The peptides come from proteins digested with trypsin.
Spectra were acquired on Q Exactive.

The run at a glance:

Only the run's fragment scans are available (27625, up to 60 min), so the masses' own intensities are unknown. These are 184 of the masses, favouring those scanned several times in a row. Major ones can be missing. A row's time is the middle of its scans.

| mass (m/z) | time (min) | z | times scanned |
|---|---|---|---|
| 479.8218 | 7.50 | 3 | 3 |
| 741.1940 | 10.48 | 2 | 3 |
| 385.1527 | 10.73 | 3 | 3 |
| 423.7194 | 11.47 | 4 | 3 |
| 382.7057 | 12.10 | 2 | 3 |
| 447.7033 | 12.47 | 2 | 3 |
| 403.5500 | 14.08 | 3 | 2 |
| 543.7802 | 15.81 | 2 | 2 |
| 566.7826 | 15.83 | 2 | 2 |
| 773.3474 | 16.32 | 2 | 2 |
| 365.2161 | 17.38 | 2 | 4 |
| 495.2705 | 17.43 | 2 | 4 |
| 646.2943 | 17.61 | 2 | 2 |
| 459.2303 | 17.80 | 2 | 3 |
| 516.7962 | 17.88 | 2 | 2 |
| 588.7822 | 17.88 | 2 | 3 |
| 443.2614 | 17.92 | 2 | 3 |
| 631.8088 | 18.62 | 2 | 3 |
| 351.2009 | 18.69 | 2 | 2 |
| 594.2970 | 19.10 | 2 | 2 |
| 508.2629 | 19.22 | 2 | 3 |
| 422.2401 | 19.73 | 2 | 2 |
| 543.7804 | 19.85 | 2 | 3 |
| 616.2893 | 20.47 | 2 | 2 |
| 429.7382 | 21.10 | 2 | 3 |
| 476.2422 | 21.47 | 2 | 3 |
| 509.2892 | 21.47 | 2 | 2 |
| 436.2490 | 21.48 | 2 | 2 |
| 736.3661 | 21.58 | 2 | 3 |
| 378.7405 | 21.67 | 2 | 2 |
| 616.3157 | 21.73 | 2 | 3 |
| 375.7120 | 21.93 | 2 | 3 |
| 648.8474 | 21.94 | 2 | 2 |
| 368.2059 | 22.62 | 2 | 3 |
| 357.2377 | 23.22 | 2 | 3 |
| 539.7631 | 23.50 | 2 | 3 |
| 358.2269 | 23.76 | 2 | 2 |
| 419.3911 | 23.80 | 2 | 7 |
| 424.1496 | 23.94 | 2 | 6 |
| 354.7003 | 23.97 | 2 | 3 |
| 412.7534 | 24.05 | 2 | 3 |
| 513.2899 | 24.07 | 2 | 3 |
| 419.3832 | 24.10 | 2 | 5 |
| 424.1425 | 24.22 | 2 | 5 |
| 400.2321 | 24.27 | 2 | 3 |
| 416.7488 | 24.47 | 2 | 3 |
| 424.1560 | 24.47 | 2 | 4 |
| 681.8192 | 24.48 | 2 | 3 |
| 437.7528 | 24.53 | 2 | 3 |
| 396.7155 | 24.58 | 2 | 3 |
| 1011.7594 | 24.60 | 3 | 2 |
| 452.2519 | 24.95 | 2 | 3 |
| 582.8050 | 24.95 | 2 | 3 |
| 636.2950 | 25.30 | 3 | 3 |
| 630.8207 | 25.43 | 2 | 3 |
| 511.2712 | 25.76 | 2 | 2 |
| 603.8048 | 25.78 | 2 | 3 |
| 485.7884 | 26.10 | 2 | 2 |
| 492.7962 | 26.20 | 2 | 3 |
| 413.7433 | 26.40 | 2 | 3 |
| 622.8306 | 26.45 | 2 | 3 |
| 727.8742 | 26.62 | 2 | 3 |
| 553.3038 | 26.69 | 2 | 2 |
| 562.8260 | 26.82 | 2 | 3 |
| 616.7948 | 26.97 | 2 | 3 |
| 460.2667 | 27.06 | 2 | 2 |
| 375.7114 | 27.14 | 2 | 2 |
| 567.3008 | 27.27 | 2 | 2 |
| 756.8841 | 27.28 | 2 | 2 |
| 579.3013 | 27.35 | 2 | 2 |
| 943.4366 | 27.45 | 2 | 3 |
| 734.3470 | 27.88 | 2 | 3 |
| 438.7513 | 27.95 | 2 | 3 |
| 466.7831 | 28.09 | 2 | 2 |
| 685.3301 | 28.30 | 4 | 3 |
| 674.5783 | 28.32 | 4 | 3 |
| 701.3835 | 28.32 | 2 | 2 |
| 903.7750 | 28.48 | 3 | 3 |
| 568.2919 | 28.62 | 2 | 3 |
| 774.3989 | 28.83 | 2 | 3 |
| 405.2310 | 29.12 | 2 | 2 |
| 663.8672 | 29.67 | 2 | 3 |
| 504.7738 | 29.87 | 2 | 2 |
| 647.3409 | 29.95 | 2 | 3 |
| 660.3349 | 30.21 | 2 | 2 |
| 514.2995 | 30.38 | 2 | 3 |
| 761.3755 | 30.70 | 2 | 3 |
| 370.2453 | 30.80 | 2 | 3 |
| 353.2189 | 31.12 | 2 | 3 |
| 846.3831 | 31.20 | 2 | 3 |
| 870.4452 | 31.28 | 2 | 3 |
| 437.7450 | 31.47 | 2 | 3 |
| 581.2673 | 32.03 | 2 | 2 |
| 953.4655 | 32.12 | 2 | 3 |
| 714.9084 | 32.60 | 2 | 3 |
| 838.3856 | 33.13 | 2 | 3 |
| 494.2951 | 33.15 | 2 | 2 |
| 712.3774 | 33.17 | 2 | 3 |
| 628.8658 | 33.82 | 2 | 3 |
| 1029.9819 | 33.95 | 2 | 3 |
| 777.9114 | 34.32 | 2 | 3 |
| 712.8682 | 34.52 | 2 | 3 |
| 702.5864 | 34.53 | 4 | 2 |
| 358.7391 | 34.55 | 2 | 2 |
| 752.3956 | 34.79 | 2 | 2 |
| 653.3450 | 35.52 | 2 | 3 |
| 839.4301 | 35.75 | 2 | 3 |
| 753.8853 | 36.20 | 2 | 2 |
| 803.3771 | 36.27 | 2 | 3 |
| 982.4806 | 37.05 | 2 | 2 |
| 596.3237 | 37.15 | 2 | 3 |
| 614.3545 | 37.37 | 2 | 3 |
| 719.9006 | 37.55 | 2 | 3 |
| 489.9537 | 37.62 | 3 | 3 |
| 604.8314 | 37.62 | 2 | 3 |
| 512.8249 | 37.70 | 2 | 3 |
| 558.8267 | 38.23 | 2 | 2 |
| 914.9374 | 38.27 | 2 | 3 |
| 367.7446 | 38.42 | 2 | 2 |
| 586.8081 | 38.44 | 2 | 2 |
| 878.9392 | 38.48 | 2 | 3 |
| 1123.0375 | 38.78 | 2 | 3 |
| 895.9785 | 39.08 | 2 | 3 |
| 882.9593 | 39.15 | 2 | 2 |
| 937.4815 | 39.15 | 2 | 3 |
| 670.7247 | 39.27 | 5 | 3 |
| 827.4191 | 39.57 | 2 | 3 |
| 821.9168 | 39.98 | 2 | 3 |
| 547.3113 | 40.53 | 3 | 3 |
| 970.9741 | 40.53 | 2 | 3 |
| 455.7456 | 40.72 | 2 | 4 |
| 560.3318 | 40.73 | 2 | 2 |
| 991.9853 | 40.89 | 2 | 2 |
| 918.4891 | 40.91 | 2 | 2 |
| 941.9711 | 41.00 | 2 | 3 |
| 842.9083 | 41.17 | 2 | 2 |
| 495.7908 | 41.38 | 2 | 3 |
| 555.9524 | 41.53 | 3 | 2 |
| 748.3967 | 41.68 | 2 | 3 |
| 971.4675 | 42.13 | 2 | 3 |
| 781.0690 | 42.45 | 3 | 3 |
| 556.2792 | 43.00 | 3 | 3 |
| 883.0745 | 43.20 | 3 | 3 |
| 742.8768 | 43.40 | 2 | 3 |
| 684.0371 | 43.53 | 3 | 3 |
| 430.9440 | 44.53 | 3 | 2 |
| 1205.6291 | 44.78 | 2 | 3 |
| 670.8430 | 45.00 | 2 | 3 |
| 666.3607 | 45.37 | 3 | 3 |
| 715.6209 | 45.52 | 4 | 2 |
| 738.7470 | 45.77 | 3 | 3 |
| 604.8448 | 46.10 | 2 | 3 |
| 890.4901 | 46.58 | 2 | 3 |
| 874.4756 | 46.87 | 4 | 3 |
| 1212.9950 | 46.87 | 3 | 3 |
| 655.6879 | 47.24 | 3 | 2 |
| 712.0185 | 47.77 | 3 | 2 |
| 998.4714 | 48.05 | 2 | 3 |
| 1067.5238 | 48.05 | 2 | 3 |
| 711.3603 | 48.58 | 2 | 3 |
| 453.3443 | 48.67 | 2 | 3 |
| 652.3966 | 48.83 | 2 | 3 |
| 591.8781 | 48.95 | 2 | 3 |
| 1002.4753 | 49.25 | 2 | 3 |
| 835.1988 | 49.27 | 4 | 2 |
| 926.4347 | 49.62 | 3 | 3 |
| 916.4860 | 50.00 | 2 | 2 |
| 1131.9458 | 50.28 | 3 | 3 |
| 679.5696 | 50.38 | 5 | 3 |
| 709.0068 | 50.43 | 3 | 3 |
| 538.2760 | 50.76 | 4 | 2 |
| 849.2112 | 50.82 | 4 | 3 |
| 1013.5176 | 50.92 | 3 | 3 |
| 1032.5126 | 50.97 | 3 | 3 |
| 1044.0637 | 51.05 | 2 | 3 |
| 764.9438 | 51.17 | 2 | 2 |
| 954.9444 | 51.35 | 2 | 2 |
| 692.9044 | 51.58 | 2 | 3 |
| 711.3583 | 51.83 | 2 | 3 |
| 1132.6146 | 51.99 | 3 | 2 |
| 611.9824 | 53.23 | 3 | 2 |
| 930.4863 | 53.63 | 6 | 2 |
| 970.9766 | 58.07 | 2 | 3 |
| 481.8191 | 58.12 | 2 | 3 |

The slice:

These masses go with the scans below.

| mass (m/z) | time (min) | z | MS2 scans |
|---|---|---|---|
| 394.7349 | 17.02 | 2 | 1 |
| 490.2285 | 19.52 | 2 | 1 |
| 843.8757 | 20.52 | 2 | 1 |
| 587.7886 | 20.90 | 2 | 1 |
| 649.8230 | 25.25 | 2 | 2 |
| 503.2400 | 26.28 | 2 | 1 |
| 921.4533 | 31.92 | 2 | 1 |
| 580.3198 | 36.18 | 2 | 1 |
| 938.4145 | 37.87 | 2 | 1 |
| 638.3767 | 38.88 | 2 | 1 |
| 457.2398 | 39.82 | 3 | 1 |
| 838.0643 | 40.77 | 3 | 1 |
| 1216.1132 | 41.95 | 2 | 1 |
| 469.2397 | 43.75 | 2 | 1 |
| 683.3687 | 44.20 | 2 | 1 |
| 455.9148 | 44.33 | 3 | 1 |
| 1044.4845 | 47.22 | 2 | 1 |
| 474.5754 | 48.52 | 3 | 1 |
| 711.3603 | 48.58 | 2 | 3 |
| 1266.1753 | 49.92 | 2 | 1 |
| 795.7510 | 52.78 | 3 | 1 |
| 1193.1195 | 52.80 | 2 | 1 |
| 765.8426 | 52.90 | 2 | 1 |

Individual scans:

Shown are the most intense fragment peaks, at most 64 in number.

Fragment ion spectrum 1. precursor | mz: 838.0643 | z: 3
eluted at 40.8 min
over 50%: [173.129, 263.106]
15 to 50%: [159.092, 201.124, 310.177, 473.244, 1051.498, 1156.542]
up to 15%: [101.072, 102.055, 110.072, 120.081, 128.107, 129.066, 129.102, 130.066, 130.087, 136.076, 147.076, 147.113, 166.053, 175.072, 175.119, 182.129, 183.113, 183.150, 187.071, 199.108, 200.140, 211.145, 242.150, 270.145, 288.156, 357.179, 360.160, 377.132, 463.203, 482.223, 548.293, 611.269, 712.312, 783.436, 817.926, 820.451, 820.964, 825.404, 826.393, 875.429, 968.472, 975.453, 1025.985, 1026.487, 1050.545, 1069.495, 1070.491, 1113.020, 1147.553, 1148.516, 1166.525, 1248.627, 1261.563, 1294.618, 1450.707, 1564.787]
Best match: SLSSSDWDALGVKDPELTEGDYK
Estimated probability: 99%
Marked peaks:
immonium E	102.06
y1-H2O	129.10
y1-NH3	130.09
immonium Y	136.08
y2-NH3^2+	147.08
y1	147.11
immonium W	159.09
a2	173.13
int(SS)	175.07
b2-H2O	183.11
int(DA)	187.07
b2	201.12
int(ALG)	242.15
b3-H2O	270.15
b3	288.16
y2	310.18
b4-H2O	357.18
int(SSSD)	377.13
y4	482.22
y5	611.27
y6	712.31
y15^2+	817.93
y7	825.40
y16^2+	875.43
y17^2+	968.47
y18^2+	1025.99
y18^2+ 13C	1026.49
y9	1051.50
y19^2+	1069.50
y20^2+	1113.02
y10-H2O	1148.52
y21^2+	1156.54
y10	1166.53
y11	1294.62
y13	1450.71

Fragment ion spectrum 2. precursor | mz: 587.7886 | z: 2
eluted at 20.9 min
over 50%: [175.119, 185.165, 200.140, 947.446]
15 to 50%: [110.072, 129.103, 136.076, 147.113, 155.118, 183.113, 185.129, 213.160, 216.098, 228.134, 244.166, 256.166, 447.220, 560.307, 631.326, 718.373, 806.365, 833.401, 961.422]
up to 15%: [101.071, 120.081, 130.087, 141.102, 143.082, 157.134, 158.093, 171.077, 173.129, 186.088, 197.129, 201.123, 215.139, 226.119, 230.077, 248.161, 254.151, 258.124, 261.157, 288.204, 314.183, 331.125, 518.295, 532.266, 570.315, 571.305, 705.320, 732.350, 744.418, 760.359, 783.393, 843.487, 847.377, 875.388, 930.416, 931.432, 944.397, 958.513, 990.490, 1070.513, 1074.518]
Best match: NINDEATIER
Estimated probability: 99%
Marked peaks:
y1-NH3	158.09
y1	175.12
a2	200.14
b2	228.13
a3	314.18
y4	518.30
y6	718.37
y7	833.40
y8-NH3	930.42
y8	947.45

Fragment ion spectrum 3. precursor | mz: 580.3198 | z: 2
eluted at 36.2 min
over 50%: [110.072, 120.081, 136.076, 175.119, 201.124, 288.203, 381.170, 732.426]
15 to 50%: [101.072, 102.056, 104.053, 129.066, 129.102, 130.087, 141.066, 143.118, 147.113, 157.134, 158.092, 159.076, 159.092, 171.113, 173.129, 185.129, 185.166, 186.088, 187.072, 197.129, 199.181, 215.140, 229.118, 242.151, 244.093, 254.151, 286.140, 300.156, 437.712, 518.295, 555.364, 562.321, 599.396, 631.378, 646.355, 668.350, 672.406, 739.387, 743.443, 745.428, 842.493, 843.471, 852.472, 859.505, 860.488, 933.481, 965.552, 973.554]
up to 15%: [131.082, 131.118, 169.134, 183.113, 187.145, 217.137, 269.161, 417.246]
Best match: ADLQTLTELR
Estimated probability: 99%
Marked peaks:
immonium Q	101.07
immonium E	102.06
y1-NH3	158.09
a2	159.08
y1	175.12
b2	187.07
y2	288.20
b3	300.16
y3	417.25
y4	518.30
y5	631.38
y6	732.43
y7	860.49

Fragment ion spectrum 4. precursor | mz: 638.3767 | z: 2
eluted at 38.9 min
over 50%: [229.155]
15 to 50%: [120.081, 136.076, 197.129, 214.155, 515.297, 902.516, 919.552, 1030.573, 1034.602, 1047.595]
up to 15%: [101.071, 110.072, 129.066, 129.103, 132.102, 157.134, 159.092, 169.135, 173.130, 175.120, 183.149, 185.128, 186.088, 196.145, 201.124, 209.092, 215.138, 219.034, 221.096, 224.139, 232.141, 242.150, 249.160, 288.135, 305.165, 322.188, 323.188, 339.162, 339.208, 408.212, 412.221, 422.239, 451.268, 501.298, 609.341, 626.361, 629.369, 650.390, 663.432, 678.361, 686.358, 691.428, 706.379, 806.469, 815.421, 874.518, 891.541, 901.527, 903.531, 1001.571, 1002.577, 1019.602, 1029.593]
Best match: QLDIRPPVQPL
Estimated probability: 99%
Marked peaks:
a1	101.07
y1	132.10
int(PV-CO)	169.14
int(PV)	197.13
a2	214.16
b2-H2O	224.14
y2	229.16
b2	242.15
b3-H2O	339.16
int(PPVQ)	422.24
b8-H2O^2+	451.27
b9-H2O^2+	515.30
b5-NH3	609.34
b5	626.36
parent-H2O^2+	629.37
y6	650.39
b8-H2O	901.53
b8-NH3	902.52
a9	1019.60
b9-H2O	1029.59
b9-NH3	1030.57
y9	1034.60
b9	1047.60

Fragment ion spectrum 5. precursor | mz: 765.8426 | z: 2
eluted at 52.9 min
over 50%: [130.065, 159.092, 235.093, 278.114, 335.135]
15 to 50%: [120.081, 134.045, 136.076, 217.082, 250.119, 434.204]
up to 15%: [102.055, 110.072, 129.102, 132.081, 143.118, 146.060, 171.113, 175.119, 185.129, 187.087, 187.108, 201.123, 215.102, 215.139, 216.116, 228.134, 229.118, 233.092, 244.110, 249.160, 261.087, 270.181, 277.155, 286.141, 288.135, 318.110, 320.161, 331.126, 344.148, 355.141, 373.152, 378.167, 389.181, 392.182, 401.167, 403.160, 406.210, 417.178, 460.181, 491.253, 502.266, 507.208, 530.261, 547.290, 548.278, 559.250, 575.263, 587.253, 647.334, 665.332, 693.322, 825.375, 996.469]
Best match: NYGVLYDVEGWTD
Estimated probability: 99%
Marked peaks:
immonium E	102.06
y1	134.05
immonium Y	136.08
immonium W	159.09
int(DV-CO)	187.11
int(VE-CO)	201.12
int(DV)	215.10
y2-H2O	217.08
int(VE)	229.12
y2	235.09
int(GW)	244.11
int(LY-CO)	249.16
a2	250.12
b2-NH3	261.09
int(GVL)	270.18
int(LY)	277.16
b2	278.11
int(VEG)	286.14
int(WT)	288.14
b3-NH3	318.11
int(YGV)	320.16
b3	335.14
int(DVE)	344.15
int(EGW-H2O)	355.14
int(EGW)	373.15
int(YDV)	378.17
int(LYD)	392.18
int(DVEG)	401.17
y3-H2O	403.16
a4	406.21
b4-NH3	417.18
b4	434.20
y4-H2O	460.18
int(VLYD)	491.25
int(YDVE)	507.21
b5-NH3	530.26
b5	547.29
b6-NH3	693.32
b7	825.38

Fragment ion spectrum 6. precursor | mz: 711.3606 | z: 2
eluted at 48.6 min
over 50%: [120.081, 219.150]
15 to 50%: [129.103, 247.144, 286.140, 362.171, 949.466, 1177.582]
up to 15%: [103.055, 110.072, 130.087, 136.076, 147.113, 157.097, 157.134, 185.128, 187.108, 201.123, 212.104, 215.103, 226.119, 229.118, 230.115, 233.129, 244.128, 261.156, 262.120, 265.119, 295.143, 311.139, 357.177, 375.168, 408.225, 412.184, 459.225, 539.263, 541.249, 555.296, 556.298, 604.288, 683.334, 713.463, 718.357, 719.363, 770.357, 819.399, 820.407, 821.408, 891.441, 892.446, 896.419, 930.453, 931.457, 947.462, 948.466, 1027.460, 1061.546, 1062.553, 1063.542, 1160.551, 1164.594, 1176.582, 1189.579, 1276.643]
Best match: FVDLGATYFFNK
Estimated probability: 99%
Marked peaks:
immonium F	120.08
y1-H2O	129.10
y1-NH3	130.09
immonium Y	136.08
y1	147.11
int(VD-CO)	187.11
int(DL-CO)	201.12
int(GAT-H2O)	212.10
int(VD)	215.10
a2	219.15
int(DL)	229.12
int(GAT)	230.12
y2-NH3	244.13
b2	247.14
y2	261.16
int(FN)	262.12
int(TY)	265.12
int(DLG)	286.14
int(FF)	295.14
int(YF)	311.14
int(DLGA)	357.18
b3	362.17
y3	408.23
int(TYF)	412.18
y4	555.30
y5	718.36
y6	819.40
y8	947.46

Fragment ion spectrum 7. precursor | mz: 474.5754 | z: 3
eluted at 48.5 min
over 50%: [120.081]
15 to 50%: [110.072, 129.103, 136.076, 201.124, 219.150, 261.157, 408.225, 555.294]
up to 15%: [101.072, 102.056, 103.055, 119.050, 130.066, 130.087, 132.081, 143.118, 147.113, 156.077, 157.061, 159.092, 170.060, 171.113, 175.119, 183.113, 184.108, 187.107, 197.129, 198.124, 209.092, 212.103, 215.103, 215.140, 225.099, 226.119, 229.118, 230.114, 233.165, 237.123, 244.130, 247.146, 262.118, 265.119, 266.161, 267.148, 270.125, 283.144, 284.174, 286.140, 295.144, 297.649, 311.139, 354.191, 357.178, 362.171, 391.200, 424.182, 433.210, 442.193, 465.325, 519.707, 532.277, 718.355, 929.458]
Same neutral mass as scan 6, at another charge and at about the same time. Shared peaks include that scan's b2, b3, y1, y2, y3, y4 and y5.
Best match: FVDLGATYFFNK
Estimated probability: 99%
Marked peaks:
immonium F	120.08
y1-H2O	129.10
y1-NH3	130.09
immonium Y	136.08
int(LG-CO)	143.12
y1	147.11
int(LG)	171.11
int(VD-CO)	187.11
int(DL-CO)	201.12
int(GAT-H2O)	212.10
int(VD)	215.10
a2	219.15
int(DL)	229.12
int(GAT)	230.11
int(TY-CO)	237.12
y2-NH3	244.13
b2	247.15
y2	261.16
int(FN)	262.12
int(TY)	265.12
int(FF-CO)	267.15
int(YF-CO)	283.14
int(DLG)	286.14
int(FF)	295.14
int(YF)	311.14
int(DLGA)	357.18
b3	362.17
y3-NH3	391.20
y3	408.23
b5	532.28
y4	555.29
y5	718.36
y8-H2O	929.46

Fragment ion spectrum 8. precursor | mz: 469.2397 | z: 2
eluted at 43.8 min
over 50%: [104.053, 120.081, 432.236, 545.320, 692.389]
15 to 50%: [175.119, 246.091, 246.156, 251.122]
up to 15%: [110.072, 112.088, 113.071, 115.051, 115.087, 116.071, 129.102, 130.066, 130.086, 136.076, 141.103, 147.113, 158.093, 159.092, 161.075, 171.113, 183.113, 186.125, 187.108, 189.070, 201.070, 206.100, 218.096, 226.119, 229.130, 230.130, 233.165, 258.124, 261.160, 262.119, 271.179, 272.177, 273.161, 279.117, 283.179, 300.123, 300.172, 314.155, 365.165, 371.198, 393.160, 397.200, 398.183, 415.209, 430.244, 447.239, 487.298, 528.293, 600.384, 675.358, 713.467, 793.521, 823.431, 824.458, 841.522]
Best match: GGMFLWAR
Estimated probability: 99%
Marked peaks:
immonium M	104.05
immonium R-NH3	112.09
b2	115.05
immonium F	120.08
y1-NH3	158.09
immonium W	159.09
int(GM-CO)	161.08
y1	175.12
int(GM)	189.07
a3	218.10
y2-NH3	229.13
int(WA-CO)	230.13
int(FL-CO)	233.17
b3	246.09
y2	246.16
int(MF-CO)	251.12
int(WA)	258.12
int(FL)	261.16
int(LW-CO)	272.18
y4^2+	273.16
int(MF)	279.12
int(LW)	300.17
a4	365.17
b4	393.16
y3-NH3	415.21
y3	432.24
int(FLW)	447.24
y4-NH3	528.29
y4	545.32
y5-NH3	675.36
y5	692.39
y6	823.43

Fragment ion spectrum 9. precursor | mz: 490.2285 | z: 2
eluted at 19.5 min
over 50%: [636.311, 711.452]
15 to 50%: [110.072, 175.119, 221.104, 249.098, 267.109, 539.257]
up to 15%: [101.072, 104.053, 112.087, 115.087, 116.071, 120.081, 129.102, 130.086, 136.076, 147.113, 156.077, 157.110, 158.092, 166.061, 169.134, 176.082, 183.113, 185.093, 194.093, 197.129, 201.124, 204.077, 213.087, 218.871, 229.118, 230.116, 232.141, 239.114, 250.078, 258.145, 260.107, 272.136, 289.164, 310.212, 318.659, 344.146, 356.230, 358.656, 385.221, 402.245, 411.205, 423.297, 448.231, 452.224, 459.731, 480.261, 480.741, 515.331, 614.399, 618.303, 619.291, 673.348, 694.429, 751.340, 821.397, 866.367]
Best match: LDDPSGYGR
Estimated probability: 98%
Marked peaks:
immonium R-NH3	112.09
immonium Y	136.08
y1-H2O	157.11
y1-NH3	158.09
y1	175.12
a2	201.12
b2	229.12
y2	232.14
y6^2+	318.66
b3	344.15
y4	452.22
y5	539.26
y6-H2O	618.30
y6-NH3	619.29
y6	636.31
y7	751.34
y8	866.37

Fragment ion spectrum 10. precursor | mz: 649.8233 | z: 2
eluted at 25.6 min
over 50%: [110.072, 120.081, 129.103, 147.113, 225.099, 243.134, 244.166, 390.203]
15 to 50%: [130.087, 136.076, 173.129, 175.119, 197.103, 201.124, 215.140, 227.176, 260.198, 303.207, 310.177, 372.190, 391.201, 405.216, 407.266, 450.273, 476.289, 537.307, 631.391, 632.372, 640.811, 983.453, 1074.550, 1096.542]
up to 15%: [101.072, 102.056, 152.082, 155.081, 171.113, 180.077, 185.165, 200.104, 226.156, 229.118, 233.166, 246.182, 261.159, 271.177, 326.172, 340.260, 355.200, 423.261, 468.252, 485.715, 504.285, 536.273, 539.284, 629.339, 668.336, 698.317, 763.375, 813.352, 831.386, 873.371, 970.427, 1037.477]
Best match: HSPLDAAAYEPK
Estimated probability: 90%
Marked peaks:
immonium E	102.06
immonium H	110.07
y1-H2O	129.10
y1-NH3	130.09
immonium Y	136.08
y1	147.11
a2	197.10
b2	225.10
y2-H2O	226.16
y2	244.17
int(PLD)	326.17
y3-H2O	355.20
y4	536.27
int(PLDAAA)	539.28
b8	763.38
b10-H2O	1037.48
y10	1074.55

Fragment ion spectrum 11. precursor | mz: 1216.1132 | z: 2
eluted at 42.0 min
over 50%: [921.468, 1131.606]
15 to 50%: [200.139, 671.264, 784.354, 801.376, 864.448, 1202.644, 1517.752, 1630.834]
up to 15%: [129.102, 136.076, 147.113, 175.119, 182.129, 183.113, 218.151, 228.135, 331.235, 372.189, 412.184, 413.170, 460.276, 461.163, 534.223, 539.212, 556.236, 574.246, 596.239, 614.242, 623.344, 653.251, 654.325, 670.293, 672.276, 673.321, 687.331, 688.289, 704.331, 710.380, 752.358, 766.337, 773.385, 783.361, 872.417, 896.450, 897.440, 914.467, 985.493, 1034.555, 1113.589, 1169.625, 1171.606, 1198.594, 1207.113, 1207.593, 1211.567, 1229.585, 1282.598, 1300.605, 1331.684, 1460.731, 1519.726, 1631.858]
Best match: QVSDSGGGLLGEEAPLGPGSYEIAK
Estimated probability: 90%
Marked peaks:
y1-H2O	129.10
immonium Y	136.08
y1	147.11
a2	200.14
y2	218.15
b2	228.14
y3	331.24
b4-H2O	412.18
b4-NH3	413.17
y4	460.28
int(PGSYE)	534.22
b6-H2O	556.24
b6	574.25
b7-NH3	614.24
y5	623.34
b8-NH3	671.26
b8	688.29
y6	710.38
a9	773.39
b9-H2O	783.36
b9-NH3	784.35
b9	801.38
y8	864.45
b10-H2O	896.45
b10-NH3	897.44
b10	914.47
y9	921.47
y10	1034.56
y11-H2O	1113.59
y11	1131.61
y12	1202.64
parent-NH3^2+	1207.59
b13-H2O	1211.57
b14-H2O	1282.60
b14	1300.61
y13	1331.68
y14	1460.73
y15	1517.75
y16	1630.83

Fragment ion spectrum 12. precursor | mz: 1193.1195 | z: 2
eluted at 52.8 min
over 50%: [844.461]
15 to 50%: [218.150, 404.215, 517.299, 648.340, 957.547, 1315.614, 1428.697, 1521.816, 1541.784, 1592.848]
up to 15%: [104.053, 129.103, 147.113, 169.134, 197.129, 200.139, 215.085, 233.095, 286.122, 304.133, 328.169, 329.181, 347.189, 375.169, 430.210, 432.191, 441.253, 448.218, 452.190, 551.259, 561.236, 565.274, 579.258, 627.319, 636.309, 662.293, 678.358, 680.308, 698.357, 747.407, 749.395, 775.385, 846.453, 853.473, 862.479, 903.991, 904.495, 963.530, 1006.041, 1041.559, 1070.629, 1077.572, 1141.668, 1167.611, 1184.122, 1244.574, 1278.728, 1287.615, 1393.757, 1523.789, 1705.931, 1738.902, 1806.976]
Best match: MTAAGFTLAGADHAIIPVMLGEAK
Estimated probability: 99%
Marked peaks:
immonium M	104.05
y1-H2O	129.10
y1	147.11
int(PV-CO)	169.13
int(PV)	197.13
y2-H2O	200.14
b2-H2O	215.09
y2	218.15
b2	233.10
b3-H2O	286.12
b3	304.13
int(PVM)	328.17
y3-H2O	329.18
y3	347.19
b4	375.17
y4	404.22
b5	432.19
int(IPVM)	441.25
y5	517.30
b6	579.26
int(PVMLGE)	627.32
y6	648.34
b7-H2O	662.29
b7	680.31
y7	747.41
b8-H2O	775.39
y8	844.46
y17^2+	853.47
y18^2+	903.99
y18^2+ 13C	904.50
y9	957.55
y20^2+	1006.04
y21^2+	1041.56
y10	1070.63
y11	1141.67
parent-H2O^2+	1184.12
b13	1244.57
y12	1278.73
a14	1287.62
b14	1315.61
y13	1393.76
b15	1428.70
y15	1521.82
b16	1541.78
y16	1592.85
y17	1705.93
y18	1806.98

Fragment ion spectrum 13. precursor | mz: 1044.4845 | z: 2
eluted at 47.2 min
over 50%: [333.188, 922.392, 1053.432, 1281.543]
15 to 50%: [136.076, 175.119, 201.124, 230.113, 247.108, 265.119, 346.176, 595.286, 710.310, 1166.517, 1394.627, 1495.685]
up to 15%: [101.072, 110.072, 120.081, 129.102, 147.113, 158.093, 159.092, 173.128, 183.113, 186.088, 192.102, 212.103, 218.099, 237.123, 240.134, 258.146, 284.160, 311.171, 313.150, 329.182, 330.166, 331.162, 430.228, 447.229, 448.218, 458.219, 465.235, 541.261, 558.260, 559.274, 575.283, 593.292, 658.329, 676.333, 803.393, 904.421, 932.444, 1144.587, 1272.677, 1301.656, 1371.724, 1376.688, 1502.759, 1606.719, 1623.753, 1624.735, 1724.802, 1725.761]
Best match: YTVTQTLDIMPDDFDGTR
Estimated probability: 99%
Marked peaks:
immonium Q	101.07
immonium F	120.08
immonium Y	136.08
y1-NH3	158.09
int(TV-CO)	173.13
y1	175.12
int(TV-H2O)	183.11
int(TV)	201.12
int(TQ-H2O)	212.10
int(TQ)	230.11
a2	237.12
b2-H2O	247.11
b2	265.12
int(VTQ-H2O)	311.17
int(TQT-H2O)	313.15
int(VTQ)	329.18
int(TLD)	330.17
int(TQT)	331.16
y3	333.19
b3-H2O	346.18
int(TVTQ)	430.23
b4-H2O	447.23
y4	448.22
b4	465.24
b5-H2O	575.28
b5	593.29
y5	595.29
b6-H2O	676.33
y6	710.31
y8	922.39
y9	1053.43
y10	1166.52
y11	1281.54
y12	1394.63
y13	1495.69
y14-NH3	1606.72

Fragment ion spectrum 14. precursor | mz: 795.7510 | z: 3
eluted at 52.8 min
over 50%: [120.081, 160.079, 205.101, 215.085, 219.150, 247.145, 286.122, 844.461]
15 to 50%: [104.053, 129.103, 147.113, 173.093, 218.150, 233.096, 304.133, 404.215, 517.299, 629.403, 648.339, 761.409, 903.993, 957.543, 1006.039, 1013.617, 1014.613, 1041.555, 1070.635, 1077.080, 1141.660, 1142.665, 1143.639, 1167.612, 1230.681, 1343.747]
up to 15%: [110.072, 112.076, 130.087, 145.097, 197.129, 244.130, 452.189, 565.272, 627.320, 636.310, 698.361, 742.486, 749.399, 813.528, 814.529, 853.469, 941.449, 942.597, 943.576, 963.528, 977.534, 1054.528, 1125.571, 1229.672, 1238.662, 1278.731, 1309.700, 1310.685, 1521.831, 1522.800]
The same neutral mass as scan 12, in a different charge state and at about the same time. Recurring here: that scan's y9, y10, y11, y12, y17^2+, y18^2+, y20^2+ and y21^2+.
Best match: MTAAGFTLAGADHAIIPVMLGEAK
Estimated probability: 99%
Marked peaks:
immonium M	104.05
immonium H	110.07
immonium F	120.08
y1-H2O	129.10
y1-NH3	130.09
int(TA-CO)	145.10
y1	147.11
int(TA)	173.09
int(PV)	197.13
a2	205.10
b2-H2O	215.09
y2	218.15
b2	233.10
int(TAA)	244.13
b3-H2O	286.12
b3	304.13
y4	404.22
y5	517.30
int(PVMLGE)	627.32
y6	648.34
y15^2+	761.41
y8	844.46
y17^2+	853.47
y18^2+	903.99
y9	957.54
y19^2+	977.53
y20^2+	1006.04
y21^2+	1041.56
y10	1070.64
y22^2+	1077.08
y11	1141.66
y11 13C	1142.67
y12	1278.73

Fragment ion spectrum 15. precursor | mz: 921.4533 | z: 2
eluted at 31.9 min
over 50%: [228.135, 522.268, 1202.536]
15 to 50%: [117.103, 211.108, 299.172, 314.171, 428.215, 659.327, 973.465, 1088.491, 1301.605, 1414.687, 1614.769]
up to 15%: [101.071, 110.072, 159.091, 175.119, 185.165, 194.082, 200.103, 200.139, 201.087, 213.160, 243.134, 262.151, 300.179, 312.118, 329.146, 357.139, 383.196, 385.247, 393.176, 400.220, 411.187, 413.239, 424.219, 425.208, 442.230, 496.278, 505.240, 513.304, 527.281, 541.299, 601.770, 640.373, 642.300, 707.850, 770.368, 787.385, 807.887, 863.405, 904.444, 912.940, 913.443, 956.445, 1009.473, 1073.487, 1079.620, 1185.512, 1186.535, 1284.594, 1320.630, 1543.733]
Best match: none found

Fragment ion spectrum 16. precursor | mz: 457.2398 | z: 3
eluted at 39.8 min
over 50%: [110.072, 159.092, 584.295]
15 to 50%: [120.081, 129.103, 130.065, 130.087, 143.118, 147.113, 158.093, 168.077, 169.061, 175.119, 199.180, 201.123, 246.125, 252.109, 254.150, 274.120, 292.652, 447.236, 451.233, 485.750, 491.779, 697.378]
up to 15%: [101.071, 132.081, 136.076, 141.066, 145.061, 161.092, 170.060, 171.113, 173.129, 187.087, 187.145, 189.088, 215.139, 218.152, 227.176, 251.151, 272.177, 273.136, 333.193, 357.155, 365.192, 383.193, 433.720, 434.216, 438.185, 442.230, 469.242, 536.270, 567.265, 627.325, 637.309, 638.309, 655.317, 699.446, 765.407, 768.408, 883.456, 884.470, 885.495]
Best match: QGITSWIHNWK
Estimated probability: 99%
Marked peaks:
a1	101.07
immonium H	110.07
y1-H2O	129.10
y1-NH3	130.09
int(GI-CO)	143.12
y1	147.11
a2	158.09
immonium W	159.09
int(TS-CO)	161.09
b2-H2O	168.08
b2-NH3	169.06
int(GI)	171.11
int(IT-CO)	187.15
int(TS)	189.09
int(IT)	215.14
int(SW-CO)	246.13
int(IH)	251.15
int(HN)	252.11
int(SW)	274.12
y4^2+	292.65
y2	333.19
int(IHN)	365.19
b4-NH3	383.19
y6-NH3^2+	433.72
int(HNW)	438.19
y6^2+	442.23
y3	447.24
parent-H2O^3+	451.23
b5-H2O	469.24
y7^2+	485.75
y8^2+	536.27
y4-NH3	567.27
y4	584.30
b6-H2O	655.32
y5	697.38
b7-H2O	768.41
y6	883.46

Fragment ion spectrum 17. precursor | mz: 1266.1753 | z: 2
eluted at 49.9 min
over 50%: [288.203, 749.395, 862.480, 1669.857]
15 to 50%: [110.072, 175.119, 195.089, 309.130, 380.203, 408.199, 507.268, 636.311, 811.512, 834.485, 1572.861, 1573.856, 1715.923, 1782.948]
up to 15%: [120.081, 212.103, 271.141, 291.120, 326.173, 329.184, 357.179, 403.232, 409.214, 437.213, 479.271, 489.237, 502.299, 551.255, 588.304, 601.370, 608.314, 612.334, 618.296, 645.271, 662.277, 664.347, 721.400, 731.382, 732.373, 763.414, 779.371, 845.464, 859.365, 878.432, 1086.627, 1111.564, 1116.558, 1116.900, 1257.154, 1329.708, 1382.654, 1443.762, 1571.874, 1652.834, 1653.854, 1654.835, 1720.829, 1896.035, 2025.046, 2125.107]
Best match: HGNVVELLPENNEFQPIVVDLR
Estimated probability: 99%
Marked peaks:
immonium H	110.07
immonium F	120.08
y1	175.12
b2	195.09
int(GNV)	271.14
y2	288.20
b3-H2O	291.12
b3	309.13
a4	380.20
y3	403.23
b4	408.20
a5	479.27
y4	502.30
b5	507.27
y5	601.37
a6	608.31
b6-H2O	618.30
b6	636.31
a7	721.40
b7-H2O	731.38
b7-NH3	732.37
b7	749.40
y7	811.51
a8	834.49
b8	862.48
y9	1086.63
parent-H2O^2+	1257.15
y11	1329.71
y12	1443.76
y14-NH3	1652.83
y14	1669.86
b15	1720.83
y15	1782.95
y16	1896.04

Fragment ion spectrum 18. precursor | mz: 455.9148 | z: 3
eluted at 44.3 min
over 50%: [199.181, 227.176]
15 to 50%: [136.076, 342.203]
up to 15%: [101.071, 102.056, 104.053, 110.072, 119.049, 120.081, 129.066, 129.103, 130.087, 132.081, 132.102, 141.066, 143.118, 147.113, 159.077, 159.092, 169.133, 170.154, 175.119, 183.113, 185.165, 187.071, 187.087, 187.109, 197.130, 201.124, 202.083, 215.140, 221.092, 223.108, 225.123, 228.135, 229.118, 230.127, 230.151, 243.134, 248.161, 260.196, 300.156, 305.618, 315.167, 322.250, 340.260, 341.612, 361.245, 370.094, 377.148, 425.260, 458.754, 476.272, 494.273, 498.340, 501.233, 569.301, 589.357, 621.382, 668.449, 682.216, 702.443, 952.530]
Best match: GELNSYLIDITK
Estimated probability: 99%
Marked peaks:
immonium E	102.06
y1-H2O	129.10
y1-NH3	130.09
immonium Y	136.08
y1	147.11
a2	159.08
b2	187.07
y4-NH3^2+	230.13
y2-H2O	230.15
y2	248.16
b3	300.16
int(LNS)	315.17
int(LID)	342.20
y3	361.25
y4	476.27
b5	501.23
y5	589.36
y6	702.44
y8	952.53

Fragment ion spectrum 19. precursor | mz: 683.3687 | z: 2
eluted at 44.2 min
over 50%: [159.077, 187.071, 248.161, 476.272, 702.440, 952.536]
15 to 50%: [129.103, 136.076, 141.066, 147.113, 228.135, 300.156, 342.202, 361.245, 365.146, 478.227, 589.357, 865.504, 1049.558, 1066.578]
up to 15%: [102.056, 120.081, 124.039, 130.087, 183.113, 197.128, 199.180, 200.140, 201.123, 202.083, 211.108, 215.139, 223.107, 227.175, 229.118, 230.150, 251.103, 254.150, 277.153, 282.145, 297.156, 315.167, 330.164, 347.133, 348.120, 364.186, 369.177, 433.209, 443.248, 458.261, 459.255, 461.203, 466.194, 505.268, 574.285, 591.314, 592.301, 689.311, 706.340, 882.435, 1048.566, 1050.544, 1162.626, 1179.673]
Same neutral mass as scan 18, at another charge and at about the same time. The peaks in common include that scan's b3, y1, y2, y3, y4, y5, y6 and y8.
Best match: GELNSYLIDITK
Estimated probability: 99%
Marked peaks:
immonium E	102.06
y1-H2O	129.10
y1-NH3	130.09
immonium Y	136.08
y1	147.11
a2	159.08
b2	187.07
int(IT-H2O)	197.13
int(LI-CO)	199.18
int(LN-CO)	200.14
int(ID-CO)	201.12
int(NS)	202.08
int(IT)	215.14
int(SY-CO)	223.11
int(LI)	227.18
int(LN)	228.14
int(ID)	229.12
y2-H2O	230.15
y2	248.16
int(SY)	251.10
int(YL)	277.15
b3-H2O	282.15
int(LNS-H2O)	297.16
b3	300.16
int(LNS)	315.17
int(DIT)	330.16
int(LID)	342.20
int(NSY-H2O)	347.13
y3	361.25
int(SYL)	364.19
int(NSY)	365.15
int(IDIT)	443.25
y4-H2O	458.26
y4	476.27
int(LNSY)	478.23
int(YLID)	505.27
y5	589.36
y6	702.44
y7	865.50
y8	952.54
y9-H2O	1048.57
y9-NH3	1049.56
y9	1066.58
y10	1179.67

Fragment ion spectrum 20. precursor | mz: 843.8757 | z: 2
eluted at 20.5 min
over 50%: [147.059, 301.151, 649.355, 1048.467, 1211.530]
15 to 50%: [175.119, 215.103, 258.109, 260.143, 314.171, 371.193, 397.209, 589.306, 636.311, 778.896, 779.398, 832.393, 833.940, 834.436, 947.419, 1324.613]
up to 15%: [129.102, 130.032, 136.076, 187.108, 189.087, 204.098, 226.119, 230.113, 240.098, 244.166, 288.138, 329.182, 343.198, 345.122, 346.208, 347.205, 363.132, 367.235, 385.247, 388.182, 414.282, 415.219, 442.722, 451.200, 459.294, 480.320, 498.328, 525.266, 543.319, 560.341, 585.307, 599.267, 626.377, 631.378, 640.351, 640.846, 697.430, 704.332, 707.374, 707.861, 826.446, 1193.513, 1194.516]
Best match: TSC[Propionamide]LYTDQDNQTAR
Estimated probability: 99%
Marked peaks:
immonium Y	136.08
y1	175.12
b2	189.09
int(QTA)	301.15
b3-H2O	345.12
y3	347.21
b3	363.13
int(C[Propionamide]LY)	451.20
y5	589.31
y6	704.33
y7	832.39
y8	947.42
y9	1048.47
y10-H2O	1193.51
y10-H2O 13C	1194.52
y10	1211.53
y11	1324.61

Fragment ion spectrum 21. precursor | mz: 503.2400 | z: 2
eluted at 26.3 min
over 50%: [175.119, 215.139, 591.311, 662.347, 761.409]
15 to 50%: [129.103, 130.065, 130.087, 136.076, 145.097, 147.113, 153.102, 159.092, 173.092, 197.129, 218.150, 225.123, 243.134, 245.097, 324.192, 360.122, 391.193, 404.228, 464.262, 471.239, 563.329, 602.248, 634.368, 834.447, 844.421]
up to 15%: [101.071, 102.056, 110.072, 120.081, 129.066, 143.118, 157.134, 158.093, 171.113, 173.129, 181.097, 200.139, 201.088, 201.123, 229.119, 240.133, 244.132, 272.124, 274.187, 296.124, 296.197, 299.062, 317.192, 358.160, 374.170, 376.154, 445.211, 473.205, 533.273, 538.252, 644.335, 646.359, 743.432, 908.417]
Best match: PM[Oxidation]DIEWAK
Estimated probability: 99%
Marked peaks:
immonium E	102.06
y1-H2O	129.10
y1-NH3	130.09
y1	147.11
immonium W	159.09
b2-CH4SO	181.10
y2-H2O	200.14
y2-NH3	201.12
y2	218.15
b2	245.10
b3-CH4SO	296.12
b3	360.12
y3	404.23
a4	445.21
parent-CH4SO^2+	471.24
b4	473.21
y4	533.27
b5-CH4SO	538.25
b5	602.25
y5	646.36
y7-CH4SO	844.42
y7	908.42

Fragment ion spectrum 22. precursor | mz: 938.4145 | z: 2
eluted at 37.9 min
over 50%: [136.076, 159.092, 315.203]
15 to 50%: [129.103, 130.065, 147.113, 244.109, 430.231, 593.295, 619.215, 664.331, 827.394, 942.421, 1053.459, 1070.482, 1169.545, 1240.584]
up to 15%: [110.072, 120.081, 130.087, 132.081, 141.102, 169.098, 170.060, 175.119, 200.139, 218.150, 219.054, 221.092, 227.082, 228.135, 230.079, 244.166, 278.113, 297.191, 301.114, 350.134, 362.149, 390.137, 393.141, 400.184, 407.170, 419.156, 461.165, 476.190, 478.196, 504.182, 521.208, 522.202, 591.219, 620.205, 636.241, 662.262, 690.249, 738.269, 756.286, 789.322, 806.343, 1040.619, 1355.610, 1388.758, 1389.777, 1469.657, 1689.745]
Best match: WGYNDAVQDYAYDPAK
Estimated probability: 99%
Marked peaks:
y1-H2O	129.10
y1-NH3	130.09
immonium Y	136.08
int(PA-CO)	141.10
y1	147.11
immonium W	159.09
int(PA)	169.10
y2-H2O	200.14
y2	218.15
int(GY)	221.09
int(VQ)	228.14
int(ND)	230.08
b2	244.11
int(YN)	278.11
y3-H2O	297.19
int(NDA)	301.11
y3	315.20
int(DYA)	350.13
int(YND)	393.14
int(NDAV)	400.18
b3	407.17
y4	430.23
int(QDYA)	478.20
b4-NH3	504.18
b4	521.21
y5	593.30
b5-NH3	619.22
b5	636.24
y6	664.33
b6-NH3	690.25
b7-NH3	789.32
b7	806.34
y7	827.39
y8	942.42
y9-NH3	1053.46
y9	1070.48
y10	1169.55
y11	1240.58
y12	1355.61
y13	1469.66
y15	1689.75

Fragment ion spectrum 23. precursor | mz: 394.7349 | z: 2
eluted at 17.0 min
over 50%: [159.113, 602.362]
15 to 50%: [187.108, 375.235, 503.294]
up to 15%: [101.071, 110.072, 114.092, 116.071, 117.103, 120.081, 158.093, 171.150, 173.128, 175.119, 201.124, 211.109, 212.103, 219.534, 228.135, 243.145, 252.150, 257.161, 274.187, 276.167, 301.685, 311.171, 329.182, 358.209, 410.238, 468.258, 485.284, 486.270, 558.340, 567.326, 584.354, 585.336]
Best match: SVVQTVR
Estimated probability: 99%
Marked peaks:
immonium Q	101.07
y1-NH3	158.09
a2	159.11
int(TV-CO)	173.13
y1	175.12
b2	187.11
int(TV)	201.12
int(VQ)	228.14
y4-H2O^2+	243.15
y4^2+	252.15
y2-NH3	257.16
y2	274.19
y5^2+	301.69
int(VQT-H2O)	311.17
int(VQT)	329.18
y3-NH3	358.21
y3	375.24
y4-H2O	485.28
y4-NH3	486.27
y4	503.29
y5-H2O	584.35
y5-NH3	585.34
y5	602.36

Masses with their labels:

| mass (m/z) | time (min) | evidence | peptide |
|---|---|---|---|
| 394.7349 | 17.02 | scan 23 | SVVQTVR |
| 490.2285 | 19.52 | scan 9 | LDDPSGYGR |
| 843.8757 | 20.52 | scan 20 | TSC[Propionamide]LYTDQDNQTAR |
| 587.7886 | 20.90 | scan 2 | NINDEATIER |
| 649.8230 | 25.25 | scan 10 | HSPLDAAAYEPK |
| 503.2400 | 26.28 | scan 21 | PM[Oxidation]DIEWAK |
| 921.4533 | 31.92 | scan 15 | unassigned |
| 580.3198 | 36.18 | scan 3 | ADLQTLTELR |
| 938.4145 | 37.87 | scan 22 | WGYNDAVQDYAYDPAK |
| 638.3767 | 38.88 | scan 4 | QLDIRPPVQPL |
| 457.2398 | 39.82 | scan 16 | QGITSWIHNWK |
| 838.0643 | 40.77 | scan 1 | SLSSSDWDALGVKDPELTEGDYK |
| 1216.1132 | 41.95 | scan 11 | QVSDSGGGLLGEEAPLGPGSYEIAK |
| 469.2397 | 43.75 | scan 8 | GGMFLWAR |
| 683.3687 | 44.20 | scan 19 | GELNSYLIDITK |
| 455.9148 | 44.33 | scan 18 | GELNSYLIDITK |
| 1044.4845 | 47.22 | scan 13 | YTVTQTLDIMPDDFDGTR |
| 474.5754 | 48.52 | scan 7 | FVDLGATYFFNK |
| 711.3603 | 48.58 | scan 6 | FVDLGATYFFNK |
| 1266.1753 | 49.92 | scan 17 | HGNVVELLPENNEFQPIVVDLR |
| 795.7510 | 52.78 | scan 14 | MTAAGFTLAGADHAIIPVMLGEAK |
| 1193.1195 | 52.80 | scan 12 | MTAAGFTLAGADHAIIPVMLGEAK |
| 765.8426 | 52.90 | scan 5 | NYGVLYDVEGWTD |